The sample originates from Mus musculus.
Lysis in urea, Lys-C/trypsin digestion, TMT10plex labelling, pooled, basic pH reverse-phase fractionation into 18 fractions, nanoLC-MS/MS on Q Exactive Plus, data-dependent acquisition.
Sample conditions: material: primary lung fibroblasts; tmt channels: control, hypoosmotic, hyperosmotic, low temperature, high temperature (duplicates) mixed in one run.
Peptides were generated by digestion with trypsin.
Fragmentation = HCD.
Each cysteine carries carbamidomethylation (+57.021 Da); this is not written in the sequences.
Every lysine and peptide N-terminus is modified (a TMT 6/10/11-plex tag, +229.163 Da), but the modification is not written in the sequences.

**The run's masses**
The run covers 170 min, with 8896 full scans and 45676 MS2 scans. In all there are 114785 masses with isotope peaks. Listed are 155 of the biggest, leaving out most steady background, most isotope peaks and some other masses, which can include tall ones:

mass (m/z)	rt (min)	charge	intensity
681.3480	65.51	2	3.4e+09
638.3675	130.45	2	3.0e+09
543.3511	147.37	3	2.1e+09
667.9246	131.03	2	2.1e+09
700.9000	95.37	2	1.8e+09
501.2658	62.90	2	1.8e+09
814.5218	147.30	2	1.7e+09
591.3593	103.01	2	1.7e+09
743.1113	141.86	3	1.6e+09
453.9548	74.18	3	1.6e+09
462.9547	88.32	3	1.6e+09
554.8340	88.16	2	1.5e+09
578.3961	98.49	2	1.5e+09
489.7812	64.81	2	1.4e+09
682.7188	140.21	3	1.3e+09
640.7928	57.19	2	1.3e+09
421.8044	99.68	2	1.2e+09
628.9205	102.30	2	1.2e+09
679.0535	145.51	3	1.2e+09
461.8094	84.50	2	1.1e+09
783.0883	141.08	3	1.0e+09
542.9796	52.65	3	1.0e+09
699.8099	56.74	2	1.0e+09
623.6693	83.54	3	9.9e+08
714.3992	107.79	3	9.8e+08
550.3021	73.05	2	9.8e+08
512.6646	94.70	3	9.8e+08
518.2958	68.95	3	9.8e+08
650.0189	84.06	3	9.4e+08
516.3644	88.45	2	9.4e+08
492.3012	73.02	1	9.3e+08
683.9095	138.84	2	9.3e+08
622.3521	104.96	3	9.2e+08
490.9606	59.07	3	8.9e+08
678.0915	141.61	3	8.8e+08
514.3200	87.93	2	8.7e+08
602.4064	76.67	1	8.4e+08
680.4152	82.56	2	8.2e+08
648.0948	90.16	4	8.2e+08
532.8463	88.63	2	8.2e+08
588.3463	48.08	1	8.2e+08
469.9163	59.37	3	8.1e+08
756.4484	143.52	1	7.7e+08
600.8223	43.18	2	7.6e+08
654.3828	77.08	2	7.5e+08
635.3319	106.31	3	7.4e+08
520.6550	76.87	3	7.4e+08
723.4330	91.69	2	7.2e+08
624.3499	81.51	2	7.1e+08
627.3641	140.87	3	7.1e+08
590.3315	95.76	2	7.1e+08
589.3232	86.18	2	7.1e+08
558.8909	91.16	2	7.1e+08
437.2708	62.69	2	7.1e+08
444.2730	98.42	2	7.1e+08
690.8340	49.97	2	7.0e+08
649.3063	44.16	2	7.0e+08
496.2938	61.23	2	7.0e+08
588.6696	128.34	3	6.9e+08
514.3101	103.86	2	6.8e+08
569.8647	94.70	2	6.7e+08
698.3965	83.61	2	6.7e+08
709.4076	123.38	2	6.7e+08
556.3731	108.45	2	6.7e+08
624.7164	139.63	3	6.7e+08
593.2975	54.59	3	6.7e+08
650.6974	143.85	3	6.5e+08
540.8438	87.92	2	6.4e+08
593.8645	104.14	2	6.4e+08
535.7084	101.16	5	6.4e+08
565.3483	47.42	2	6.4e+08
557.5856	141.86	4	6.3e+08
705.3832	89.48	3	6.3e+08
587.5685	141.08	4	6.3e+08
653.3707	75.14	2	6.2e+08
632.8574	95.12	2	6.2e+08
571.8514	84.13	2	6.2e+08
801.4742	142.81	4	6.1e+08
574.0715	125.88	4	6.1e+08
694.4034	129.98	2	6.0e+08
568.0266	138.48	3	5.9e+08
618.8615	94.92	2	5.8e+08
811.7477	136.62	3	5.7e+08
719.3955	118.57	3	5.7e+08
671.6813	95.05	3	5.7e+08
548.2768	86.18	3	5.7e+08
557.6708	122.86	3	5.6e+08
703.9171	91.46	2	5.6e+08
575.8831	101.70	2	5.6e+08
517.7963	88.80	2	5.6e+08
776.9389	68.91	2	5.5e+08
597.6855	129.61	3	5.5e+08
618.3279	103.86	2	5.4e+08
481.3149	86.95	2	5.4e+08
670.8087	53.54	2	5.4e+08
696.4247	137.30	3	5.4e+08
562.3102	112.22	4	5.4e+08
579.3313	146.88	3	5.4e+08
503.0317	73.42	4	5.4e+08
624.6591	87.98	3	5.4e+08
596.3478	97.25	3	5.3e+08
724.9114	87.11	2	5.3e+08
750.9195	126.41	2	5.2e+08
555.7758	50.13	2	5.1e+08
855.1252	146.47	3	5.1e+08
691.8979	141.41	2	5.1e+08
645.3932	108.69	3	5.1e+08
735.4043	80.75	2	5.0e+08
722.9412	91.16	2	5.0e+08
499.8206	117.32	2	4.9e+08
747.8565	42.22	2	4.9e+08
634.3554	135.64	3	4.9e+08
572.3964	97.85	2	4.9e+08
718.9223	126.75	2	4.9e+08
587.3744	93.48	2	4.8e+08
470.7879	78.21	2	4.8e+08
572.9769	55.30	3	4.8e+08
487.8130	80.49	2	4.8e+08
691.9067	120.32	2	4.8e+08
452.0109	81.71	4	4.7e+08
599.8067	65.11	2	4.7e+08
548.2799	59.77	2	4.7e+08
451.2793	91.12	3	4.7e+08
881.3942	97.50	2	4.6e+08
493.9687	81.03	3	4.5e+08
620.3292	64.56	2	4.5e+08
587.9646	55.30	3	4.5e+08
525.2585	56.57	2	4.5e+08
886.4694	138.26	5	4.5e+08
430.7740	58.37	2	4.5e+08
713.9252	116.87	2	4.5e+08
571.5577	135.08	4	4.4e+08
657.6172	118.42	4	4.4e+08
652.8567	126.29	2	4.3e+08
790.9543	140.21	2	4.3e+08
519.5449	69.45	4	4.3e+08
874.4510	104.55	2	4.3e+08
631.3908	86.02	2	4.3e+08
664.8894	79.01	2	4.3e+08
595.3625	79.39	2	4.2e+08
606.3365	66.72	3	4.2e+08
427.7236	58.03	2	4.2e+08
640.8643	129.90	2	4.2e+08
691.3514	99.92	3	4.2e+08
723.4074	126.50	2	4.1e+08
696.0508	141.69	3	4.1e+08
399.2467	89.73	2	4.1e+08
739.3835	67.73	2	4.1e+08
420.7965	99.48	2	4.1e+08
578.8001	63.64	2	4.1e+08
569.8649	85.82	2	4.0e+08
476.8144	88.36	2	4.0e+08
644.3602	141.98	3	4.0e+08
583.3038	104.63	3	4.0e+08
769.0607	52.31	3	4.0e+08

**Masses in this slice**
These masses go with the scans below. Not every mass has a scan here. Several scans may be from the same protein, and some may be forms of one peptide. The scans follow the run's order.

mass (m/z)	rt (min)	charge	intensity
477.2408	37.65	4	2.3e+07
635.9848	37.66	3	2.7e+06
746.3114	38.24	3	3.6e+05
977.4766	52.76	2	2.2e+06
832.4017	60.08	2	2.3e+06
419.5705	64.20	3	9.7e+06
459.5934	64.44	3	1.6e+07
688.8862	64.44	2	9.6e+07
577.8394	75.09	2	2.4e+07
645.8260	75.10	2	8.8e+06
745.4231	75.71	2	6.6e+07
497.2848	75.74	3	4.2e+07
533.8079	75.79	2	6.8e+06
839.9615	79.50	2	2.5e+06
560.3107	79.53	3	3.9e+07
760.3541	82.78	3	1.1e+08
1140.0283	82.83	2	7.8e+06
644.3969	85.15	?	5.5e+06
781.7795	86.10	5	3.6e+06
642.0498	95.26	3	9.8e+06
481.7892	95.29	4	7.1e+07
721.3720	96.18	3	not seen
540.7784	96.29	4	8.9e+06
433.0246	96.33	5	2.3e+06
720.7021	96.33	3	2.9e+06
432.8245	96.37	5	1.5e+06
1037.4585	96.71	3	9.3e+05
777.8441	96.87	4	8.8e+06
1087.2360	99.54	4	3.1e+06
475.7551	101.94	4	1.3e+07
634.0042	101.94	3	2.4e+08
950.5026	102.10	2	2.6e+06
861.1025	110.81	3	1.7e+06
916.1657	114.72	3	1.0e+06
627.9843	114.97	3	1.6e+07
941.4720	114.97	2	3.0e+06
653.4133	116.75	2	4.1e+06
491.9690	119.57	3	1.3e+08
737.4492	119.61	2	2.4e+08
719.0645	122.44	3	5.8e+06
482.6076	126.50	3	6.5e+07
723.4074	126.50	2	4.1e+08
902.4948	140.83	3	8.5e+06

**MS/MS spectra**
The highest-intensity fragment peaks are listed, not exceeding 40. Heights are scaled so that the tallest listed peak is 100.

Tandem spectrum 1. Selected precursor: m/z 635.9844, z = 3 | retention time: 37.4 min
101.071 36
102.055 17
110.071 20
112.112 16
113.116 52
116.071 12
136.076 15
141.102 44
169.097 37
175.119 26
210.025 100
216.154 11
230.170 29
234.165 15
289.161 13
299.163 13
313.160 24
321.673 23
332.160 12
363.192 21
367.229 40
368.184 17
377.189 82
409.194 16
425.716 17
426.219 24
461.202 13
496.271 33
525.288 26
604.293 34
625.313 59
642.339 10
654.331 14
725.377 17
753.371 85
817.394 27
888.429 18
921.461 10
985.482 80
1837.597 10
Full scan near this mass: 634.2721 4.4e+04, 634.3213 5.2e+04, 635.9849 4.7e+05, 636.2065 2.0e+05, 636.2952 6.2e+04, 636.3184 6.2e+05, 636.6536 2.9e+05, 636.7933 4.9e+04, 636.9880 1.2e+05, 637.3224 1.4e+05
ID: HEEQPAPAYEVHNR
Confidence: 99%
Next best: -
Assignments:
immonium Q 101.071
immonium E 102.055
immonium H 110.071
immonium Y 136.076
int(PA-CO) 141.102
int(PA) 169.097
y1 175.119
whole tag 230.170
y2 289.161
b3^2 313.160
int(PAY) 332.160
b1 367.229
b4-H2O^2 368.184
b4^2 377.189
b5^2 425.716
y3 426.219
int(PAYE) 461.202
b2 496.271
y4 525.288
b3 625.313
y5 654.331
a4 725.377
b4 753.371
y6 817.394
y7 888.429
b6 921.461
y8 985.482

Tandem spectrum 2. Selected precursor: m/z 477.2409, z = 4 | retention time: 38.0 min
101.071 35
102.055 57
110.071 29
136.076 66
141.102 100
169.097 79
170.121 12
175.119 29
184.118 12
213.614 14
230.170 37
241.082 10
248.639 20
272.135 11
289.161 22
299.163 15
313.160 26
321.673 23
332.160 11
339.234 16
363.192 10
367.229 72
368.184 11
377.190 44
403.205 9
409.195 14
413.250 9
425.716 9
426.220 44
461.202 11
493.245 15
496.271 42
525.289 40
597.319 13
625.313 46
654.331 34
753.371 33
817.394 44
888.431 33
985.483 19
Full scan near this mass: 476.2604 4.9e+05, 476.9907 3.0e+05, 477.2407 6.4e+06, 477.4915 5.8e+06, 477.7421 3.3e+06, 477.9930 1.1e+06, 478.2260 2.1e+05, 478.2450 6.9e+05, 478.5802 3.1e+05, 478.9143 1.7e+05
The same neutral mass as scan 1, in a different charge state. Recurring here: scan 1's y1, y2, y3, y4, y5, y6, y7 and y8.
ID: HEEQPAPAYEVHNR
Confidence: 99%
Next best: -
Assignments:
immonium Q 101.071
immonium E 102.055
immonium H 110.071
immonium Y 136.076
int(PA-CO) 141.102
int(PA) 169.097
y1 175.119
b1^2 184.118
y3^2 213.614
whole tag 230.170
b2^2 248.639
y2-NH3 272.135
y2 289.161
b3^2 313.160
int(PAY) 332.160
a1 339.234
b1 367.229
b4-H2O^2 368.184
b4^2 377.190
b5^2 425.716
y3 426.220
int(PAYE) 461.202
y8^2 493.245
b2 496.271
y4 525.289
a3 597.319
b3 625.313
y5 654.331
b4 753.371
y6 817.394
y7 888.431
y8 985.483

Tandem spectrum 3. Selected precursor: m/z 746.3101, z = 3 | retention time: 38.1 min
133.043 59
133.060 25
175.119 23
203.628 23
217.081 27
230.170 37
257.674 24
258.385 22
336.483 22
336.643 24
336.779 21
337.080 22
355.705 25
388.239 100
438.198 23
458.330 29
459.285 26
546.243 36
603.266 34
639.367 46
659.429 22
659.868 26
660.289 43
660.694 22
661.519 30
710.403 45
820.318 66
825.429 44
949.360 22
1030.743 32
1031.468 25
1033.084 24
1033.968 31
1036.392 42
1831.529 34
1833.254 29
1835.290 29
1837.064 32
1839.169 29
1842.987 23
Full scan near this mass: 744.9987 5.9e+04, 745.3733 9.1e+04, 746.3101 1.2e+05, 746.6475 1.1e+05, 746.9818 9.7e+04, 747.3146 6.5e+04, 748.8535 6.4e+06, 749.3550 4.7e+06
ID: GTPPGADCSESECGGPNCR
Confidence: 99%
Next best: -
Assignments:
immonium C(cam) 133.043
y1 175.119
whole tag 230.170
b2 388.239
int(PPGAD) 438.198
y4 546.243
y5 603.266
b5 639.367
y6 660.289
b6 710.403
y7 820.318
b7 825.429
y8 949.360
y9 1036.392

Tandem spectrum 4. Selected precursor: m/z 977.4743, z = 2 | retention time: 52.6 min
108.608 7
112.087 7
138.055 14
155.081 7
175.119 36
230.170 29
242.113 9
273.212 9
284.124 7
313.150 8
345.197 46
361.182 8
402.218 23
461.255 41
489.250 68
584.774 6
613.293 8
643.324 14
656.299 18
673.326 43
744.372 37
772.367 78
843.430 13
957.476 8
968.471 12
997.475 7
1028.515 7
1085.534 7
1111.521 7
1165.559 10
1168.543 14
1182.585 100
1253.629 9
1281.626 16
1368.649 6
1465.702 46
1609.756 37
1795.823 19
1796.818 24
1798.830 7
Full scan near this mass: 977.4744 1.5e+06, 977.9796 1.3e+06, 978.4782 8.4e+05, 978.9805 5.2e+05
ID: DGSPGEPGANGLP[Oxidation]GAAGER
Confidence: 70%
Next best: anything else, 30%
Assignments:
immonium R-NH3 112.087
int(PG) 155.081
y1 175.119
whole tag 230.170
int(GSP) 242.113
int(PGE) 284.124
int(P[Oxidation]GAA) 313.150
b1 345.197
y3 361.182
b2 402.218
a3 461.255
b3 489.250
b5 643.324
y7-NH3 656.299
y7 673.326
a6 744.372
b6 772.367
y9 843.430
y10 957.476
precursor-H2O^2 968.471
b9 997.475
y11 1028.515
y12 1085.534
b10 1111.521
y13-NH3 1165.559
b11 1168.543
y13 1182.585
a12 1253.629
b12 1281.626
y15 1368.649
y16 1465.702
y18 1609.756

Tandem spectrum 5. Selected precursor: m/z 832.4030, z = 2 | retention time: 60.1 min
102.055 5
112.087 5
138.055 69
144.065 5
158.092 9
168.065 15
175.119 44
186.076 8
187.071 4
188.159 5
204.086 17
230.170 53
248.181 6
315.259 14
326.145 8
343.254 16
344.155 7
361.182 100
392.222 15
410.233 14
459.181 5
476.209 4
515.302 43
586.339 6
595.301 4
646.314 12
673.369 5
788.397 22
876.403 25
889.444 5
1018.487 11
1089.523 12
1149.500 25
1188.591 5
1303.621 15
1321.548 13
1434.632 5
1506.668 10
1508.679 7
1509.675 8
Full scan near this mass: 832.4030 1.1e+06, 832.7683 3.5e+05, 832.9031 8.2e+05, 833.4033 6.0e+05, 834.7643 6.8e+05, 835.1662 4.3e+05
ID: LGDASDTEAVDGER
Confidence: 99%
Next best: -
Assignments:
immonium E 102.055
immonium R-NH3 112.087
y1-NH3 158.092
y1 175.119
int(DA) 187.071
whole tag 230.170
a1 315.259
b1 343.254
y3-NH3 344.155
y3 361.182
y4-NH3 459.181
y4 476.209
b3 515.302
b4 586.339
y6 646.314
b5 673.369
b6 788.397
y8 876.403
b7 889.444
b8 1018.487
b9 1089.523
y11 1149.500
b10 1188.591
b11 1303.621
y13 1321.548

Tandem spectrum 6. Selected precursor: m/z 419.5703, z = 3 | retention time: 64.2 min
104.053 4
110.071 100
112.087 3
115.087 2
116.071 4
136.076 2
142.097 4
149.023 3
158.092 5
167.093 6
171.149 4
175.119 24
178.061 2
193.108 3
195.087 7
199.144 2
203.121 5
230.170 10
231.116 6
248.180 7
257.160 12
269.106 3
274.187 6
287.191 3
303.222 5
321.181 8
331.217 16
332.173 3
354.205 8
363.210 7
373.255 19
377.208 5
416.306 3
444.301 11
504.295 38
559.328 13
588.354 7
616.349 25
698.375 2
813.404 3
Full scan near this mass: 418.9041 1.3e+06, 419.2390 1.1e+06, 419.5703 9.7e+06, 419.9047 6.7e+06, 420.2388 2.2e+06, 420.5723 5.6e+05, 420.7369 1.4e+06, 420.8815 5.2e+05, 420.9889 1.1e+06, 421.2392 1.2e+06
ID: TLDGHMVVR
Confidence: 99%
Next best: -
Assignments:
immonium M 104.053
immonium H 110.071
immonium R-NH3 112.087
y1-NH3 158.092
int(GH-CO) 167.093
int(VV-CO) 171.149
y1 175.119
int(GH) 195.087
int(VV) 199.144
int(MV-CO) 203.121
whole tag 230.170
int(MV) 231.116
y2-NH3 257.160
int(HM) 269.106
y2 274.187
a1 303.222
y5^2 321.181
b1 331.217
y3 373.255
b5^2 377.208
a2 416.306
b2 444.301
y4 504.295
b3 559.328
a4 588.354
b4 616.349
y6 698.375
y7 813.404

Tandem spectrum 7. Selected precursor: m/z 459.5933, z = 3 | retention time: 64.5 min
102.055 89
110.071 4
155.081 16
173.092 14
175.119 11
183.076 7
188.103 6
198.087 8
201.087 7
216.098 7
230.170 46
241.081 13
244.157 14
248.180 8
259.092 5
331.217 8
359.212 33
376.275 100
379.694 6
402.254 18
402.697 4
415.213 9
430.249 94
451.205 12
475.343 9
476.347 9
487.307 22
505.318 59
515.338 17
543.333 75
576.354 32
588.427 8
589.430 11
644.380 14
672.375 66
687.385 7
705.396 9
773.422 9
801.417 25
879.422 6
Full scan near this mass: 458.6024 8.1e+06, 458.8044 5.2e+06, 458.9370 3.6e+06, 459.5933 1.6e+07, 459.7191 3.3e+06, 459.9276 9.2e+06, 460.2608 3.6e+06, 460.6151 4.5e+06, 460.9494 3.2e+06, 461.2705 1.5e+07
ID: EALEEAEK
Confidence: 99%
Next best: -
Assignments:
immonium E 102.055
int(EA-CO) 173.092
int(EA-H2O) 183.076
int(EA) 201.087
whole tag 230.170
int(EE-H2O) 241.081
y2-H2O^2 244.157
int(EE) 259.092
a1 331.217
b1 359.212
y1 376.275
a2 402.254
b2 430.249
y2-H2O 487.307
y2 505.318
a3 515.338
b3 543.333
y3 576.354
a4 644.380
b4 672.375
y4-H2O 687.385
y4 705.396
a5 773.422
b5 801.417

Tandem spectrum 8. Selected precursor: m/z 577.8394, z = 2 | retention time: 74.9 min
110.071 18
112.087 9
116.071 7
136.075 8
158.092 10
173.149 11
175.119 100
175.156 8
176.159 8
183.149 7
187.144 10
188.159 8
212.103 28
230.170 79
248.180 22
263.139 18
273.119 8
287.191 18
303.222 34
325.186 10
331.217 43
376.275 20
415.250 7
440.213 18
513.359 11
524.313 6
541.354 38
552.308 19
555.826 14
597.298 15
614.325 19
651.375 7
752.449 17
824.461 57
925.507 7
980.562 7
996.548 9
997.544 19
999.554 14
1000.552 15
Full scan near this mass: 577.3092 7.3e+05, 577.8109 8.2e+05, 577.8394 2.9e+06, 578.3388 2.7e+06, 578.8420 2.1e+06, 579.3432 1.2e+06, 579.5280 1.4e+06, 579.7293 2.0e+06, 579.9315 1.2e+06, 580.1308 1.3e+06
ID: TPLPNIDR
Confidence: 95%
Next best: -
Assignments:
immonium R-NH3 112.087
y1-NH3 158.092
y1 175.119
int(PN) 212.103
whole tag 230.170
y2-NH3 273.119
a1 303.222
int(LPN) 325.186
b1 331.217
int(PNID) 440.213
a3 513.359
b3 541.354
y5-NH3 597.298
y5 614.325
b5 752.449
y7 824.461
b7 980.562

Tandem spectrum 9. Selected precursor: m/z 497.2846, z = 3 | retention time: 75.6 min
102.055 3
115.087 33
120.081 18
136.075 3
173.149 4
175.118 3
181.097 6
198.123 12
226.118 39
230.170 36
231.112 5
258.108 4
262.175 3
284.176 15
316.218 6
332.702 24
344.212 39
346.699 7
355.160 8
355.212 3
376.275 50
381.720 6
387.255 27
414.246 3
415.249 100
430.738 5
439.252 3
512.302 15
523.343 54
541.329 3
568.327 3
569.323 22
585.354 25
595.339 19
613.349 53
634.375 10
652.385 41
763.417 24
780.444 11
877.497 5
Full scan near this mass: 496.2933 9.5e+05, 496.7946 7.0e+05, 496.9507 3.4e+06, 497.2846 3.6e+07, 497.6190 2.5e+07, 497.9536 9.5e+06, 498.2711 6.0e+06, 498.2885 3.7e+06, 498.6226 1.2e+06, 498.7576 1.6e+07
ID: NAPTPQEFK
Confidence: 99%
Next best: -
Assignments:
immonium E 102.055
immonium F 120.081
int(PQ-CO) 198.123
int(PQ) 226.118
whole tag 230.170
int(QE) 258.108
y2^2 262.175
a1 316.218
b1 344.212
int(PQE) 355.160
y1 376.275
y4-H2O^2 381.720
a2 387.255
b2 415.249
y5-NH3^2 430.738
y5^2 439.252
b3 512.302
y2 523.343
a4 585.354
b4-H2O 595.339
b4 613.349
y3-H2O 634.375
y3 652.385
y4-NH3 763.417
y4 780.444
y5 877.497

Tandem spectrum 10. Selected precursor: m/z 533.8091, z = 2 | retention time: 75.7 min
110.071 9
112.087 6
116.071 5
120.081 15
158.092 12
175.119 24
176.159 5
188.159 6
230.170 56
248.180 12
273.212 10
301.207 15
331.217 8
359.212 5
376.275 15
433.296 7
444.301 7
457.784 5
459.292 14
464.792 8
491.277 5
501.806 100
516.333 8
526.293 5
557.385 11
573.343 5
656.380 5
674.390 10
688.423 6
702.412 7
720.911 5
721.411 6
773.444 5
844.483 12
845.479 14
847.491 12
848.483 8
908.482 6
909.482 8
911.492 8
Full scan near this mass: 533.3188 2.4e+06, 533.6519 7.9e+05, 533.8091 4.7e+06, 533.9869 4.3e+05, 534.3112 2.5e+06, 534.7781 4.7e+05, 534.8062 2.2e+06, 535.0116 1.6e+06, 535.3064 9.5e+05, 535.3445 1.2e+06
ID: ETLTFAR
Confidence: 98%
Next best: -
Assignments:
immonium R-NH3 112.087
immonium F 120.081
y1-NH3 158.092
y1 175.119
whole tag 230.170
a1 331.217
b1 359.212
b3 573.343
b4-H2O 656.380
b4 674.390

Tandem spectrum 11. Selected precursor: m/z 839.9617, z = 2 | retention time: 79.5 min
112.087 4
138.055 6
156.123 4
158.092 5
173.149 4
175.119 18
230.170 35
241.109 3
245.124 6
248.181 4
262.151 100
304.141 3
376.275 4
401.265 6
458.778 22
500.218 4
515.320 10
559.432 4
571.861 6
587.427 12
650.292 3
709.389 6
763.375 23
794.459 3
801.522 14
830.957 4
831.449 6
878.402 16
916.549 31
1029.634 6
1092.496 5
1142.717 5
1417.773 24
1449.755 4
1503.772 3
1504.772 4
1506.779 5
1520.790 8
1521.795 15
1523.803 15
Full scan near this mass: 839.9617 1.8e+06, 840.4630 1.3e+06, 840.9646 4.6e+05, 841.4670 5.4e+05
ID: KVDDIICDSR
Confidence: 99%
Next best: -
Assignments:
immonium R-NH3 112.087
y1-NH3 158.092
y1 175.119
whole tag 230.170
y2-NH3 245.124
y2 262.151
b5^2 515.320
a1 559.432
b6^2 571.861
b1 587.427
y5 650.292
b8^2 709.389
y6 763.375
b3 801.522
precursor-H2O^2 830.957
precursor-NH3^2 831.449
y7 878.402
b4 916.549
b5 1029.634
y9 1092.496
b6 1142.717
b8 1417.773

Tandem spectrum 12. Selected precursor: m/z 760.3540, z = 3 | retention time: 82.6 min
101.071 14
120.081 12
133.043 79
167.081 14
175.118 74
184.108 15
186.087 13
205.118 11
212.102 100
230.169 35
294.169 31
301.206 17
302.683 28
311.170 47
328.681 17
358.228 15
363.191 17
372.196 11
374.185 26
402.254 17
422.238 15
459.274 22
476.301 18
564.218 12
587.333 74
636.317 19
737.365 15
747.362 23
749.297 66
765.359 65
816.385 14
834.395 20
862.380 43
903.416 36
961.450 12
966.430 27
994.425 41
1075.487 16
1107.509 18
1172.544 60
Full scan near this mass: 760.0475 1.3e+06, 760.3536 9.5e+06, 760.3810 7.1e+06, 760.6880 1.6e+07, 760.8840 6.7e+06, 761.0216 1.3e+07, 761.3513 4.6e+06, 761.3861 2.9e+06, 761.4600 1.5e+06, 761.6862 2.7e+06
ID: ATGQCSCLPNVIGQNCDR
Confidence: 99%
Next best: -
Assignments:
immonium Q 101.071
immonium C(cam) 133.043
y1 175.118
int(PN-CO) 184.108
int(GQ) 186.087
int(PN) 212.102
whole tag 230.169
b1 301.206
int(PNV) 311.170
b2 402.254
b3 459.274
y4 564.218
b4 587.333
b5 747.362
y6 749.297
b6-H2O 816.385
b6 834.395
y7 862.380
y8 961.450
a7 966.430
b7 994.425
y9 1075.487
b8 1107.509
y10 1172.544

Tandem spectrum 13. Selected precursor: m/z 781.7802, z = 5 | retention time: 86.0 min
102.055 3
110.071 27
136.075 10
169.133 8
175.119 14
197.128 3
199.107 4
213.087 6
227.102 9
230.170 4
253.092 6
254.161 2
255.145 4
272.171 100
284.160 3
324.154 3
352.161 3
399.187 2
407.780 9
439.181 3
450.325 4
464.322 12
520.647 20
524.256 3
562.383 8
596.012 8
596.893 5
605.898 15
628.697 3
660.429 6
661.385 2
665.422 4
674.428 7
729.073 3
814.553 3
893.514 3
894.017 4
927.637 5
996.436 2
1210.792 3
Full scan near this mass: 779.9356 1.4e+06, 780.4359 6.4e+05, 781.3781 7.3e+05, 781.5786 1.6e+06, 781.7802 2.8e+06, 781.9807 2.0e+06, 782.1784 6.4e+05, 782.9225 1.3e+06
ID: KVQIPVSHPDPEPVSDNEDDSYDEEVHDPR selected as M+2
Confidence: 85%
Next best: anything else, 15%
Assignments:
immonium E 102.055
immonium H 110.071
immonium Y 136.075
int(PV-CO) 169.133
y1 175.119
int(PV) 197.128
int(PE-CO) 199.107
int(PD) 213.087
int(PE) 227.102
whole tag 230.170
int(HD) 253.092
y2-H2O 254.161
y2-NH3 255.145
y2 272.171
int(PVS) 284.160
int(PEP) 324.154
int(VHD) 352.161
int(PVSD) 399.187
b3^2 407.780
int(PDPE) 439.181
b4^2 464.322
b10^3 520.647
y4 524.256
b6^2 562.383
b12^3 596.012
b7-H2O^2 596.893
b7^2 605.898
b14^3 661.385
b8-H2O^2 665.422
b8^2 674.428
b3 814.553
b12^2 893.514
b12^2+i 894.017
b4 927.637
y8 996.436
b7 1210.792

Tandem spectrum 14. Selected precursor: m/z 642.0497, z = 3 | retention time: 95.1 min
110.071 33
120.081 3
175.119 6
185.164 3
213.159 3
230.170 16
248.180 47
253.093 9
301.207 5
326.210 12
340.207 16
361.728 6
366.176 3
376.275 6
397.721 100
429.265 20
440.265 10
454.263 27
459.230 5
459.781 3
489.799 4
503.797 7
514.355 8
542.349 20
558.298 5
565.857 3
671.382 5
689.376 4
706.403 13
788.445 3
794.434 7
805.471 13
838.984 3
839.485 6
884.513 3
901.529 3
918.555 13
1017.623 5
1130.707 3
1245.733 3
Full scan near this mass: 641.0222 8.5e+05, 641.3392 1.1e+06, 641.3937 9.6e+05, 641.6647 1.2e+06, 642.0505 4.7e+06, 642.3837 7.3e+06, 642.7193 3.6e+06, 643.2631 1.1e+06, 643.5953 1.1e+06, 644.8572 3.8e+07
ID: MAKEVEVRM[Oxidation]K
Confidence: 90%
Next best: -
Assignments:
whole tag 230.170
y3^2 340.207
y1 376.275
y5^2 454.263
b4^2 459.781
y6^2 503.797
b4-NH3 901.529
b4 918.555
b5 1017.623
b7 1245.733

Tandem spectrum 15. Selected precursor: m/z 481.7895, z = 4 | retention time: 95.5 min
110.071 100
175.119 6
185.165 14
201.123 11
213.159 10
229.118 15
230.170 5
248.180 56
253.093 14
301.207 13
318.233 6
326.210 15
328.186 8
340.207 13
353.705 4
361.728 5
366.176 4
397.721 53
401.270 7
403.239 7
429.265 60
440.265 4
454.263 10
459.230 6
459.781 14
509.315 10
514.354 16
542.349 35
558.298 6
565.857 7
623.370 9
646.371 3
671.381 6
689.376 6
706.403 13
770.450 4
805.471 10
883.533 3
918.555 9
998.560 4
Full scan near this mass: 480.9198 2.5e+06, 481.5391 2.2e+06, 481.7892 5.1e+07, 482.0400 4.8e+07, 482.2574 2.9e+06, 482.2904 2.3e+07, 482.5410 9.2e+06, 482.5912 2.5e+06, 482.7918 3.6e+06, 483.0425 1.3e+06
The same neutral mass as scan 14, in a different charge state and at about the same time. The peaks in common include scan 14's b4, b4^2, y3^2 and y5^2.
ID: MAKEVEVRM[Oxidation]K
Confidence: 90%
Next best: -
Assignments:
whole tag 230.170
y3^2 340.207
y5^2 454.263
b4^2 459.781
b5^2 509.315
b7^2 623.370
b4 918.555

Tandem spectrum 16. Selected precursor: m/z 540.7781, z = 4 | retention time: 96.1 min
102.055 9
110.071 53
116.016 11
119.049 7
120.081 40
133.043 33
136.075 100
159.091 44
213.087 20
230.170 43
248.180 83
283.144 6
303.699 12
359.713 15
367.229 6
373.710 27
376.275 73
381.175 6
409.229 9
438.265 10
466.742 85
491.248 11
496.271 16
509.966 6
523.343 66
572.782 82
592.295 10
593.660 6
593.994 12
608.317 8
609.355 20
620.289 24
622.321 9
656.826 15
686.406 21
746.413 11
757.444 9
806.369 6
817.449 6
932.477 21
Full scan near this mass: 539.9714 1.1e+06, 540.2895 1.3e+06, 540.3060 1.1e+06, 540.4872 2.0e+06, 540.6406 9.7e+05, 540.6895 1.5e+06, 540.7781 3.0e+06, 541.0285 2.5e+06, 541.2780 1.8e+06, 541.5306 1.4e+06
ID: HELHADPDVCAYFK
Confidence: 99%
Next best: -
Assignments:
immonium E 102.055
immonium H 110.071
immonium F 120.081
immonium C(cam) 133.043
immonium Y 136.075
int(DP) 213.087
whole tag 230.170
b1 367.229
b4^2 373.710
y1 376.275
b5^2 409.229
b6^2 466.742
b2 496.271
y2 523.343
b8^2 572.782
b3 609.355
b9^2 622.321
y3 686.406
b4 746.413
y4 757.444
b5 817.449
b6 932.477

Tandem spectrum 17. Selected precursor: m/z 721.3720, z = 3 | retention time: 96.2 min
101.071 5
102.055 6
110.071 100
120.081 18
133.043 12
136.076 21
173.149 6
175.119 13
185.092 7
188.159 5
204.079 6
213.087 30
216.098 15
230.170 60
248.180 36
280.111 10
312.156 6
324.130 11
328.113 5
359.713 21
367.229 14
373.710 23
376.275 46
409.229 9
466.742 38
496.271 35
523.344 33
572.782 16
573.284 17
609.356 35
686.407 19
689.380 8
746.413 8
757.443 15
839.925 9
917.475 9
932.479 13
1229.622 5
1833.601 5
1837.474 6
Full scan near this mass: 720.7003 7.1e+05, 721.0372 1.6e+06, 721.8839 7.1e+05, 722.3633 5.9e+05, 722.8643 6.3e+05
ID: HELHADPDVCAYFK selected as M+2
Confidence: 99%
Next best: -
Assignments:
immonium E 102.055
immonium H 110.071
immonium F 120.081
immonium C(cam) 133.043
immonium Y 136.076
int(DP-CO) 185.092
int(DP) 213.087
whole tag 230.170
int(PDV) 312.156
int(HAD) 324.130
int(DPD) 328.113
b1 367.229
b4^2 373.710
y1 376.275
b5^2 409.229
b6^2 466.742
b2 496.271
y2 523.344
b8^2 572.782
b8^2+i 573.284
b3 609.356
y3 686.407
b4 746.413
y4 757.443
y5 917.475
b6 932.479

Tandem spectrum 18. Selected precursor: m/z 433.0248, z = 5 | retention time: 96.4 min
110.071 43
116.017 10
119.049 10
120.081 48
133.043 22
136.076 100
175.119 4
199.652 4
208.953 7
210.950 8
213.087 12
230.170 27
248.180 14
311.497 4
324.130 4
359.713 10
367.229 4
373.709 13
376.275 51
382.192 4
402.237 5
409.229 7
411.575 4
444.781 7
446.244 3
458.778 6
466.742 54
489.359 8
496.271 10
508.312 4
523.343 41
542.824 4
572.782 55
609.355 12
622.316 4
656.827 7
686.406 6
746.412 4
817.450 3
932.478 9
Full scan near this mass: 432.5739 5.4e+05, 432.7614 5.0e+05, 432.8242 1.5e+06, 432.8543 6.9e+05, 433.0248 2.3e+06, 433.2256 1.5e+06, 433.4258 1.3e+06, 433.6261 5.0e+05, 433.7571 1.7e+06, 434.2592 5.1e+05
ID: HELHADPDVCAYFK selected as M+1
Confidence: 99%
Next best: -
Assignments:
immonium H 110.071
immonium F 120.081
immonium C(cam) 133.043
immonium Y 136.076
int(DP) 213.087
whole tag 230.170
b6^3 311.497
int(HAD) 324.130
b1 367.229
b4^2 373.709
y1 376.275
b8^3 382.192
b5^2 409.229
b6^2 466.742
b2 496.271
y2 523.343
b8^2 572.782
b3 609.355
b9^2 622.316
y3 686.406
b4 746.412
b5 817.450
b6 932.478

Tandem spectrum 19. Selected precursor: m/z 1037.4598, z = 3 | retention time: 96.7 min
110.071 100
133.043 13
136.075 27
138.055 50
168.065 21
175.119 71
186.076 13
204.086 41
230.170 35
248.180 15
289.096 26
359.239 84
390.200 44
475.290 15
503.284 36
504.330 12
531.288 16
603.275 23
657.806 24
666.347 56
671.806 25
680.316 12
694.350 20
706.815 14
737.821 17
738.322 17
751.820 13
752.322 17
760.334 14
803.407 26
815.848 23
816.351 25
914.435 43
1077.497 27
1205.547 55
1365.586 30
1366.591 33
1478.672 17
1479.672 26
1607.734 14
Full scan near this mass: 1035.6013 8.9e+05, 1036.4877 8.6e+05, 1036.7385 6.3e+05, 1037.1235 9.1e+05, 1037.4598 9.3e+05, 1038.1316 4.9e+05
ID: CLYHTEGDHCQLCQYGYYGDALR selected as M+2
Confidence: 90%
Next best: CLYHTEGDHCQLCQ[Deamidated]YGYYGDALR selected as M+1, 5%
Assignments under the best match:
immonium H 110.071
immonium C(cam) 133.043
immonium Y 136.075
y1 175.119
whole tag 230.170
int(CQ) 289.096
y3 359.239
b1 390.200
a2 475.290
b2 503.284
y5 531.288
b8^2 603.275
b3 666.347
b9^2 671.806
y6 694.350
b10^2 751.820
b10^2+i 752.322
b4 803.407
b11^2 815.848
b11^2+i 816.351
y8 914.435
y9 1077.497
b8 1205.547
y11 1365.586
y11+i 1366.591
y12 1478.672
y12+i 1479.672

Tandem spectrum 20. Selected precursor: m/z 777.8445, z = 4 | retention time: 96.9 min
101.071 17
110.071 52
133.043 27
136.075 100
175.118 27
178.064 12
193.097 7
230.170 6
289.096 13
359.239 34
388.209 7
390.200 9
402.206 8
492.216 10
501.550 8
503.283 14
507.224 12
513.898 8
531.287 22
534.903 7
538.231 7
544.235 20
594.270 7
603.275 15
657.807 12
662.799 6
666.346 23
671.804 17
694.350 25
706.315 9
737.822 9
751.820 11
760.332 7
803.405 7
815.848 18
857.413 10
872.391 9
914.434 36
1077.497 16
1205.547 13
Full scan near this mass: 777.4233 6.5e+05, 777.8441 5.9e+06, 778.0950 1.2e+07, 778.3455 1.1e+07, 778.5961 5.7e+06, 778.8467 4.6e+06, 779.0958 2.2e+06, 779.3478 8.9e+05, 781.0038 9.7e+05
ID: CLYHTEGDHCQLCQYGYYGDALR
Confidence: 99%
Next best: -
Assignments:
immonium Q 101.071
immonium H 110.071
immonium C(cam) 133.043
immonium Y 136.075
y1 175.118
whole tag 230.170
int(CQ) 289.096
y3 359.239
b1 390.200
b4^2 402.206
b10^3 501.550
b2 503.283
y5 531.287
b11^3 544.235
b8-H2O^2 594.270
b8^2 603.275
b9-H2O^2 662.799
b3 666.346
b9^2 671.804
y6 694.350
b10^2 751.820
b4 803.405
b11^2 815.848
y7 857.413
b12^2 872.391
y8 914.434
y9 1077.497
b8 1205.547

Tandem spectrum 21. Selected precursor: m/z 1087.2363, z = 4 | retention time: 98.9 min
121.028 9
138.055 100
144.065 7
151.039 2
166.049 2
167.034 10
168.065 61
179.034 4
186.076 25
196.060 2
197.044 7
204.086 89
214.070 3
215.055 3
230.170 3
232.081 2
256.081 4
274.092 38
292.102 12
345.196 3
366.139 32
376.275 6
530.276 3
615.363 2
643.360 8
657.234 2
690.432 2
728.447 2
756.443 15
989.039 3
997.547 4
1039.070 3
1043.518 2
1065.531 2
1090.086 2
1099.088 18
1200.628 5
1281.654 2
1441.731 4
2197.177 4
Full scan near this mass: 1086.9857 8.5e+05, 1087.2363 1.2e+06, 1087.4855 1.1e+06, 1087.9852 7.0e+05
ID: DGQLLPSSNYSNIK plus an N-glycan near 2352 Da; its composition is open
Confidence: 90%
Next best: -
Assignments:
HexNAc fragment 138.055
HexNAc fragment 144.065
HexNAc-2H2O 168.065
HexNAc-H2O 186.076
HexNAc 204.086
whole tag 230.170
NeuAc-H2O 274.092
NeuAc 292.102
b1 345.196
HexHexNAc 366.139
y1 376.275
b3 530.276
a4 615.363
b4 643.360
HexHexNAcNeuAc 657.234
y4 690.432
a5 728.447
b5 756.443
Y0^2 997.547
Y1^2 1099.088
Y2^2 1200.628
Y3^2 1281.654
Y1 2197.177

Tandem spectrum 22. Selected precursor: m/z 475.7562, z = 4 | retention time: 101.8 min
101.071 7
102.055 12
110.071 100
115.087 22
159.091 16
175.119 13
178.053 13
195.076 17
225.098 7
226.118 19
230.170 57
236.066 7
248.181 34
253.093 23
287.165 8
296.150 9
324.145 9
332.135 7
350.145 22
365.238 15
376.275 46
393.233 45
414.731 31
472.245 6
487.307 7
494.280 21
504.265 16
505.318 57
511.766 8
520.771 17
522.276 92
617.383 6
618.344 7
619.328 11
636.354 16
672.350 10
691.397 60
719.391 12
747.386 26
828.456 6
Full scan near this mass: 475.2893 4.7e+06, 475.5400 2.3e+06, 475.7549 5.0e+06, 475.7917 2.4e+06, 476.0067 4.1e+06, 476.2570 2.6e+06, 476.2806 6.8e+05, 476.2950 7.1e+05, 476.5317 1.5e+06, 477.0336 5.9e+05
ID: YEPQLPDHWEK
Confidence: 99%
Next best: -
Assignments:
immonium Q 101.071
immonium E 102.055
immonium H 110.071
immonium W 159.091
int(DH-CO) 225.098
int(PQ) 226.118
whole tag 230.170
int(DH) 253.093
int(HW-CO) 296.150
int(HW) 324.145
int(PDH) 350.145
a1 365.238
y1 376.275
b1 393.233
y4^2 414.731
y5^2 472.245
y2-H2O 487.307
a2 494.280
b2-H2O 504.265
y2 505.318
y6-H2O^2 511.766
y6^2 520.771
b2 522.276
b3 619.328
y3 691.397
a4 719.391
b4 747.386
y4 828.456

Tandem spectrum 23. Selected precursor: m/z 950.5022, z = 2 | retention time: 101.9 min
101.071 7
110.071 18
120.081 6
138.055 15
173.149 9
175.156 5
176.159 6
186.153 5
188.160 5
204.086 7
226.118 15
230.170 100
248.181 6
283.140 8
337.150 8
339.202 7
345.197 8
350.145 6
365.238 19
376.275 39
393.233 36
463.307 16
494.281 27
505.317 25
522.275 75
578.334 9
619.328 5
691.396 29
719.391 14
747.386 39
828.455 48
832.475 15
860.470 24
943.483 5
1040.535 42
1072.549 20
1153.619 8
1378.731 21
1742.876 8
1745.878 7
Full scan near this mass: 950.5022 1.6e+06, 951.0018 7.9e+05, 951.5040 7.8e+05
Same neutral mass as scan 22, in a different charge state and at about the same time. The peaks in common include that scan's b1, b2, b3, b4, y1, y2, y3 and y4.
ID: YEPQLPDHWEK
Confidence: 99%
Next best: -
Assignments:
immonium Q 101.071
immonium H 110.071
int(PQ) 226.118
whole tag 230.170
int(PQL) 339.202
int(PDH) 350.145
a1 365.238
y1 376.275
b1 393.233
a2 494.281
y2 505.317
b2 522.275
b3 619.328
y3 691.396
a4 719.391
b4 747.386
y4 828.455
a5 832.475
b5 860.470
y5 943.483
y6 1040.535
b7 1072.549
y7 1153.619
y9 1378.731

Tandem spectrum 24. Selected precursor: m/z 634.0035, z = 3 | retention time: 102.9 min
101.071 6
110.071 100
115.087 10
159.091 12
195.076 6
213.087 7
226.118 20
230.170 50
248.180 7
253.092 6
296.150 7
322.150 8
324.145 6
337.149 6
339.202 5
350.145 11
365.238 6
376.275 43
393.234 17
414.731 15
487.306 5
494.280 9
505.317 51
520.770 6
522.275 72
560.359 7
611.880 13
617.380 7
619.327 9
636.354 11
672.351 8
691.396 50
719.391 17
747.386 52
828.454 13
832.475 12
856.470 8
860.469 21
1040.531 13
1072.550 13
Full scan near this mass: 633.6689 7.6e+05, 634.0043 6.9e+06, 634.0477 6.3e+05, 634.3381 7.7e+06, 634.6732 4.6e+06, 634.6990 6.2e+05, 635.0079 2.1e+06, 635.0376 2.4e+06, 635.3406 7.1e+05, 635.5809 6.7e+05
The same neutral mass as scan 23, in a different charge state. The peaks in common include that scan's b4, b5, b7, y1, y2, y3, y4 and y6.
ID: YEPQLPDHWEK
Confidence: 99%
Next best: -
Assignments:
immonium Q 101.071
immonium H 110.071
immonium W 159.091
int(PD) 213.087
int(PQ) 226.118
whole tag 230.170
int(DH) 253.092
int(HW-CO) 296.150
int(HW) 324.145
int(PQL) 339.202
int(PDH) 350.145
a1 365.238
y1 376.275
b1 393.234
y4^2 414.731
y2-H2O 487.306
a2 494.280
y2 505.317
y6^2 520.770
b2 522.275
b3 619.327
y3 691.396
a4 719.391
b4 747.386
y4 828.454
a5 832.475
b5 860.469
y6 1040.531
b7 1072.550

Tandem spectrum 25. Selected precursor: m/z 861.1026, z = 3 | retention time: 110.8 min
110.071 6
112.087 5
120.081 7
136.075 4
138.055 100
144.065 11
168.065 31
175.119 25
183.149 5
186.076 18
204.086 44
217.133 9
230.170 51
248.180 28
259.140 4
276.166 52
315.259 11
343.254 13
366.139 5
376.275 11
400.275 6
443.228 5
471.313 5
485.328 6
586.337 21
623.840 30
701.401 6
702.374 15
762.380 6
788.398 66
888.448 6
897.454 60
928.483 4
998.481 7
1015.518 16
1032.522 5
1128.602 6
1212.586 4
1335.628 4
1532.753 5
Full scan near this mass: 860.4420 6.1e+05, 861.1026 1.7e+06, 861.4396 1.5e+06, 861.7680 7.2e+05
ID: LGADSDPFSTDTLSSRPLSETR
Confidence: 90%
Next best: -
Assignments:
immonium R-NH3 112.087
immonium F 120.081
y1 175.119
whole tag 230.170
y2-NH3 259.140
y2 276.166
a1 315.259
b1 343.254
b2 400.275
b3 471.313
b4 586.337
y11^2 623.840
y6 702.374
b6 788.398
y16-H2O^2 888.448
y16^2 897.454
y8-NH3 928.483
y18^2 998.481
y9-NH3 1015.518
b8 1032.522
y10-NH3 1128.602
b11 1335.628
y14-NH3 1532.753

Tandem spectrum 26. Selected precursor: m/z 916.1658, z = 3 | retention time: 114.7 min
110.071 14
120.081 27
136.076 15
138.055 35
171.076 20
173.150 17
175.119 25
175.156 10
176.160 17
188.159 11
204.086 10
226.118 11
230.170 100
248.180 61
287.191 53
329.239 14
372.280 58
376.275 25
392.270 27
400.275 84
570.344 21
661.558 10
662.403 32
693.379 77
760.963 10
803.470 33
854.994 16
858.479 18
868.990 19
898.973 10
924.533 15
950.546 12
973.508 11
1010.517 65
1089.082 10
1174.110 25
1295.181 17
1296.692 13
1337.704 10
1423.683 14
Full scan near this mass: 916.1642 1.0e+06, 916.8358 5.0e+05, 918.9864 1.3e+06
ID: GLP[Oxidation]GPP[Oxidation]GIKGP[Oxidation]AGMP[Oxidation]GFP[Oxidation]GM[Oxidation]K
Confidence: 15%
Next best: GLP[Oxidation]GP[Oxidation]P[Oxidation]GIKGPAGMP[Oxidation]GFP[Oxidation]GM[Oxidation]K, 15%; GLP[Oxidation]GPP[Oxidation]GIKGPAGM[Oxidation]P[Oxidation]GFP[Oxidation]GM[Oxidation]K, 10%; anything else, 60%
Assignments under the best match:
immonium F 120.081
int(P[Oxidation]G) 171.076
whole tag 230.170
b1 287.191
a2 372.280
y1 376.275
b2 400.275
b4 570.344
y4 693.379
b13^2 803.470
b14^2 868.990
y13^2 898.973
b8 950.546
y7 1010.517
y17^2 1089.082
y19^2 1174.110

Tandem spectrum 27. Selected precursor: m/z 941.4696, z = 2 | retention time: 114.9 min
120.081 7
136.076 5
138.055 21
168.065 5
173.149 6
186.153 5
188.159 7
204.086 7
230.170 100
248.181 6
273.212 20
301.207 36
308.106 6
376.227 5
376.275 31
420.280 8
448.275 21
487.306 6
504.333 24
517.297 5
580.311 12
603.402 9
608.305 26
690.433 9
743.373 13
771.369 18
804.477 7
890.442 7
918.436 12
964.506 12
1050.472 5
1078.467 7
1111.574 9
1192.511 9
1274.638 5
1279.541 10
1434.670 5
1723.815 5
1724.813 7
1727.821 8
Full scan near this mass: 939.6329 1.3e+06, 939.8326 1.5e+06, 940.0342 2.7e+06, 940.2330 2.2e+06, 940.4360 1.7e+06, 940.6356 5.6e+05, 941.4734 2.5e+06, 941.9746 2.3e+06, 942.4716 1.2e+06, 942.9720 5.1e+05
ID: AFCYFCNSVQK
Confidence: 99%
Next best: -
Assignments:
immonium F 120.081
immonium Y 136.076
whole tag 230.170
a1 273.212
b1 301.207
int(FC) 308.106
y1 376.275
a2 420.280
b2 448.275
y2-NH3 487.306
y2 504.333
a3 580.311
y3 603.402
b3 608.305
y4 690.433
a4 743.373
b4 771.369
y5 804.477
a5 890.442
b5 918.436
y6 964.506
a6 1050.472
b6 1078.467
y7 1111.574
b7 1192.511
y8 1274.638
b8 1279.541
y9 1434.670

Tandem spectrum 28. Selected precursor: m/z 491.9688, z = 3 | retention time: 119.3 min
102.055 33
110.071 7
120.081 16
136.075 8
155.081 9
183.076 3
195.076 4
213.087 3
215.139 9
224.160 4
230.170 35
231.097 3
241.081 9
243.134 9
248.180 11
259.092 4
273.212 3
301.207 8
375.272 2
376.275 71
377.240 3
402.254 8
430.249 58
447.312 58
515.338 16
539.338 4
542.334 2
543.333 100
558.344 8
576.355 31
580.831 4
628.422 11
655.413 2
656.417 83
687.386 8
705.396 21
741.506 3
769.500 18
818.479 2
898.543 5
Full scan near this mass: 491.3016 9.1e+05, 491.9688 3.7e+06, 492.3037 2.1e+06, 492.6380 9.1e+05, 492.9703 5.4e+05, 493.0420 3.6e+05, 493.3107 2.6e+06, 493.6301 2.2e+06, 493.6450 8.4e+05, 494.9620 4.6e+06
ID: AELLLEEAK
Confidence: 99%
Next best: -
Assignments:
immonium E 102.055
int(EL-CO) 215.139
y2^2 224.160
whole tag 230.170
int(EE-CO) 231.097
int(EE-H2O) 241.081
int(EL) 243.134
int(EE) 259.092
a1 273.212
b1 301.207
y1 376.275
a2 402.254
b2 430.249
y2 447.312
a3 515.338
b3 543.333
y3-H2O 558.344
y3 576.355
a4 628.422
b4 656.417
y4-H2O 687.386
y4 705.396
a5 741.506
b5 769.500
y5 818.479
b6 898.543

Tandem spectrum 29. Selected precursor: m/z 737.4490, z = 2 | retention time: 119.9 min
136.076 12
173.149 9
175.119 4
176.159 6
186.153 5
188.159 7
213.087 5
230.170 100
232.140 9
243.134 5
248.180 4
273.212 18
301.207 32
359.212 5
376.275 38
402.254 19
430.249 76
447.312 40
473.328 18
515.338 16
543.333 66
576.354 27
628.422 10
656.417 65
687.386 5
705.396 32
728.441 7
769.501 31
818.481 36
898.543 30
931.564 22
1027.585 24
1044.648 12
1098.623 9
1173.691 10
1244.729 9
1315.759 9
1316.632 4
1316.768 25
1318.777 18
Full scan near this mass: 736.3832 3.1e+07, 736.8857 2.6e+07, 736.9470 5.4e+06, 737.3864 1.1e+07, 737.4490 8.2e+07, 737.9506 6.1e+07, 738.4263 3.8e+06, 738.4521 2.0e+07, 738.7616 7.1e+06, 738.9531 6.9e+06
The same neutral mass as scan 28, at another charge. Recurring here: that scan's b4, b5, b6, y1, y2, y3, y4 and y5.
ID: AELLLEEAK
Confidence: 99%
Next best: -
Assignments:
whole tag 230.170
int(EL) 243.134
a1 273.212
b1 301.207
y1 376.275
a2 402.254
b2 430.249
y2 447.312
a3 515.338
b3 543.333
y3 576.354
a4 628.422
b4 656.417
y4-H2O 687.386
y4 705.396
precursor-H2O^2 728.441
b5 769.501
y5 818.481
b6 898.543
y6 931.564
b7 1027.585
y7 1044.648
b8 1098.623
y8 1173.691

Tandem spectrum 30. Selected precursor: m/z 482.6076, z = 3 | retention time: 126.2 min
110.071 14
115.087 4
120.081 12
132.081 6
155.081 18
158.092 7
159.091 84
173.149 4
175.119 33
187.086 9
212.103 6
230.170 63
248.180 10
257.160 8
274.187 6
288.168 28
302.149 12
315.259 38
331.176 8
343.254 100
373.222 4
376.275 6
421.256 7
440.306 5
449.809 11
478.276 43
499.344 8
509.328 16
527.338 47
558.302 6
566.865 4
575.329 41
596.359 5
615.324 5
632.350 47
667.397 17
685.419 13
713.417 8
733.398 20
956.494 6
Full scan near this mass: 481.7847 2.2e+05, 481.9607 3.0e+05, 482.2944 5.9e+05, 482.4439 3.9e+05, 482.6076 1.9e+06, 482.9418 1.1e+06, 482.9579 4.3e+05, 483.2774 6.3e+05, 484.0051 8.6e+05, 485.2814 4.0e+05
ID: IPSWTGPGFVR
Confidence: 99%
Next best: -
Assignments:
immonium F 120.081
int(GP) 155.081
y1-NH3 158.092
immonium W 159.091
y1 175.119
int(GPG) 212.103
whole tag 230.170
y2-NH3 257.160
y2 274.187
y5^2 288.168
int(PGF) 302.149
a1 315.259
b1 343.254
y3 421.256
b2 440.306
y4 478.276
a3 499.344
b3-H2O 509.328
b3 527.338
y5-NH3 558.302
y5 575.329
y6-NH3 615.324
y6 632.350
a4 685.419
b4 713.417
y7 733.398

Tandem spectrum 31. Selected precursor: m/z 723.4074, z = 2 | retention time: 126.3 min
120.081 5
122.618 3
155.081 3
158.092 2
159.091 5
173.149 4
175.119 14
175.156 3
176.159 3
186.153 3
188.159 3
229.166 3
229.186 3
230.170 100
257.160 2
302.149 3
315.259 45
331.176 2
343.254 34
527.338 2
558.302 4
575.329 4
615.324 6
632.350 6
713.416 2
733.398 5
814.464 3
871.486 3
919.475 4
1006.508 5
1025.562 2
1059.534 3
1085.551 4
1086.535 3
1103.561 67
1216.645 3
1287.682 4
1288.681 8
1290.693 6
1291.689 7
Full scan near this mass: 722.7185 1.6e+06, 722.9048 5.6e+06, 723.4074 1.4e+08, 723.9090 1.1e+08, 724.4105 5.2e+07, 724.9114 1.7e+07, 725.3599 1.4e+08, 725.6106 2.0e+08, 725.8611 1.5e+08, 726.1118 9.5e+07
The same neutral mass as scan 30, in a different charge state and at about the same time. Recurring here: scan 30's b1, b3, b4, y1, y5, y6 and y7.
ID: IPSWTGPGFVR
Confidence: 99%
Next best: -
Assignments:
immonium F 120.081
int(GP) 155.081
y1-NH3 158.092
immonium W 159.091
y1 175.119
whole tag 230.170
y2-NH3 257.160
int(PGF) 302.149
a1 315.259
b1 343.254
b3 527.338
y5-NH3 558.302
y5 575.329
y6-NH3 615.324
y6 632.350
b4 713.416
y7 733.398
b5 814.464
b6 871.486
y8 919.475
y9 1006.508
b8 1025.562
y10-H2O 1085.551
y10-NH3 1086.535
y10 1103.561

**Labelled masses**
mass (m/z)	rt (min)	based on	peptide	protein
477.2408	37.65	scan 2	HEEQPAPAYEVHNR	Tjp1
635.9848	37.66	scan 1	HEEQPAPAYEVHNR	Tjp1
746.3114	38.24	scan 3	GTPPGADCSESECGGPNCR	Lamb1
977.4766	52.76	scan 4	DGSPGEPGANGLP[Oxidation]GAAGER (uncertain)	Col3a1, if the peptide is right
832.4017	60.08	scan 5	LGDASDTEAVDGER	Cep170b
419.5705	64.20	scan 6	TLDGHMVVR	Ncam1
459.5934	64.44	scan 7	EALEEAEK	Lamb1
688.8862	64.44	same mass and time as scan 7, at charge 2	EALEEAEK	Lamb1
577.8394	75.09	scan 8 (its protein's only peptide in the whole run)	TPLPNIDR	Nob1 (rests on one peptide)
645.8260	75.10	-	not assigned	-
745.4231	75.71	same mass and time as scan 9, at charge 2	NAPTPQEFK	Ncam1
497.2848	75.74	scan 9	NAPTPQEFK	Ncam1
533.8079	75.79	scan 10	ETLTFAR	Cep170b
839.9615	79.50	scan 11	KVDDIICDSR	Lamb1
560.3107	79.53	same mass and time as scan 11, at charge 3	KVDDIICDSR	Lamb1
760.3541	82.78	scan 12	ATGQCSCLPNVIGQNCDR	Lamb1
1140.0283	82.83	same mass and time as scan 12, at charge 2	ATGQCSCLPNVIGQNCDR	Lamb1
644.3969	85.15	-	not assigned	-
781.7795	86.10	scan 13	KVQIPVSHPDPEPVSDNEDDSYDEEVHDPR selected as M+2	Tjp1
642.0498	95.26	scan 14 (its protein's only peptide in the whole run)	MAKEVEVRM[Oxidation]K	Or6d14 (rests on one peptide)
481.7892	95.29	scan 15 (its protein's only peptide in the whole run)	MAKEVEVRM[Oxidation]K	Or6d14 (rests on one peptide)
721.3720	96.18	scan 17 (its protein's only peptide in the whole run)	HELHADPDVCAYFK selected as M+2	Tmem87b (rests on one peptide)
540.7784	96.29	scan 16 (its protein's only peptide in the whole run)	HELHADPDVCAYFK	Tmem87b (rests on one peptide)
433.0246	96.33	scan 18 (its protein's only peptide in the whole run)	HELHADPDVCAYFK selected as M+1	Tmem87b (rests on one peptide)
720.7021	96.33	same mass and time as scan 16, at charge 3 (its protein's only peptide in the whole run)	HELHADPDVCAYFK	Tmem87b (rests on one peptide)
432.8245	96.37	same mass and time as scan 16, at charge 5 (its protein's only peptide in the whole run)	HELHADPDVCAYFK	Tmem87b (rests on one peptide)
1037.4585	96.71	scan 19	CLYHTEGDHCQLCQYGYYGDALR selected as M+2	Lamb1
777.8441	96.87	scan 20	CLYHTEGDHCQLCQYGYYGDALR	Lamb1
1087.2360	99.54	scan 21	DGQLLPSSNYSNIK carrying about 2352 Da of N-glycan of unsettled composition	Ncam1
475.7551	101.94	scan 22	YEPQLPDHWEK	Lamb1
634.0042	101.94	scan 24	YEPQLPDHWEK	Lamb1
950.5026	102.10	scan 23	YEPQLPDHWEK	Lamb1
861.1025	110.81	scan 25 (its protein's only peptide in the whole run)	LGADSDPFSTDTLSSRPLSETR	Ankib1 (rests on one peptide)
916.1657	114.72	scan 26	GLP[Oxidation]GPP[Oxidation]GIKGP[Oxidation]AGMP[Oxidation]GFP[Oxidation]GM[Oxidation]K (only a guess)	Col3a1, if the peptide is right
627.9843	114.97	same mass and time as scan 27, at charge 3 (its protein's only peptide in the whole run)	AFCYFCNSVQK	Znf330 (rests on one peptide)
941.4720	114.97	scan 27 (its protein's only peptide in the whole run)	AFCYFCNSVQK	Znf330 (rests on one peptide)
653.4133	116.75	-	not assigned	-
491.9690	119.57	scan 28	AELLLEEAK	Lamb1
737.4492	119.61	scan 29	AELLLEEAK	Lamb1
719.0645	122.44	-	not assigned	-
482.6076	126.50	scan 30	IPSWTGPGFVR	Lamb1
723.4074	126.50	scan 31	IPSWTGPGFVR	Lamb1
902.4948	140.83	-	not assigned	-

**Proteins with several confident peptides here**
- Scans 1, 2 and 13: 2 peptides of Tight junction protein 1 (Tjp1, P39447). These scans cover residues 111-140 and 1156-1169 of its 1745 residues.
- Scans 3, 7, 11, 12, 19, 20, 22, 23, 24, 28, 29, 30 and 31: 8 peptides of Laminin subunit beta-1 (Lamb1, P02469). These scans cover residues 184-193, 580-590, 616-626, 1000-1022, 1050-1067, 1399-1417, 1571-1579 and 1597-1604 of its 1786 residues.
- Scans 5 and 10: 2 peptides of Centrosomal protein of 170 kDa protein B (Cep170b, Q80U49). These scans cover residues 853-859 and 1118-1131 of its 1574 residues.
- Scans 6, 9 and 21: 3 peptides of Neural cell adhesion molecule 1 (Ncam1, P13595). These scans cover residues 122-130, 355-363 and 442-455 of its 1115 residues.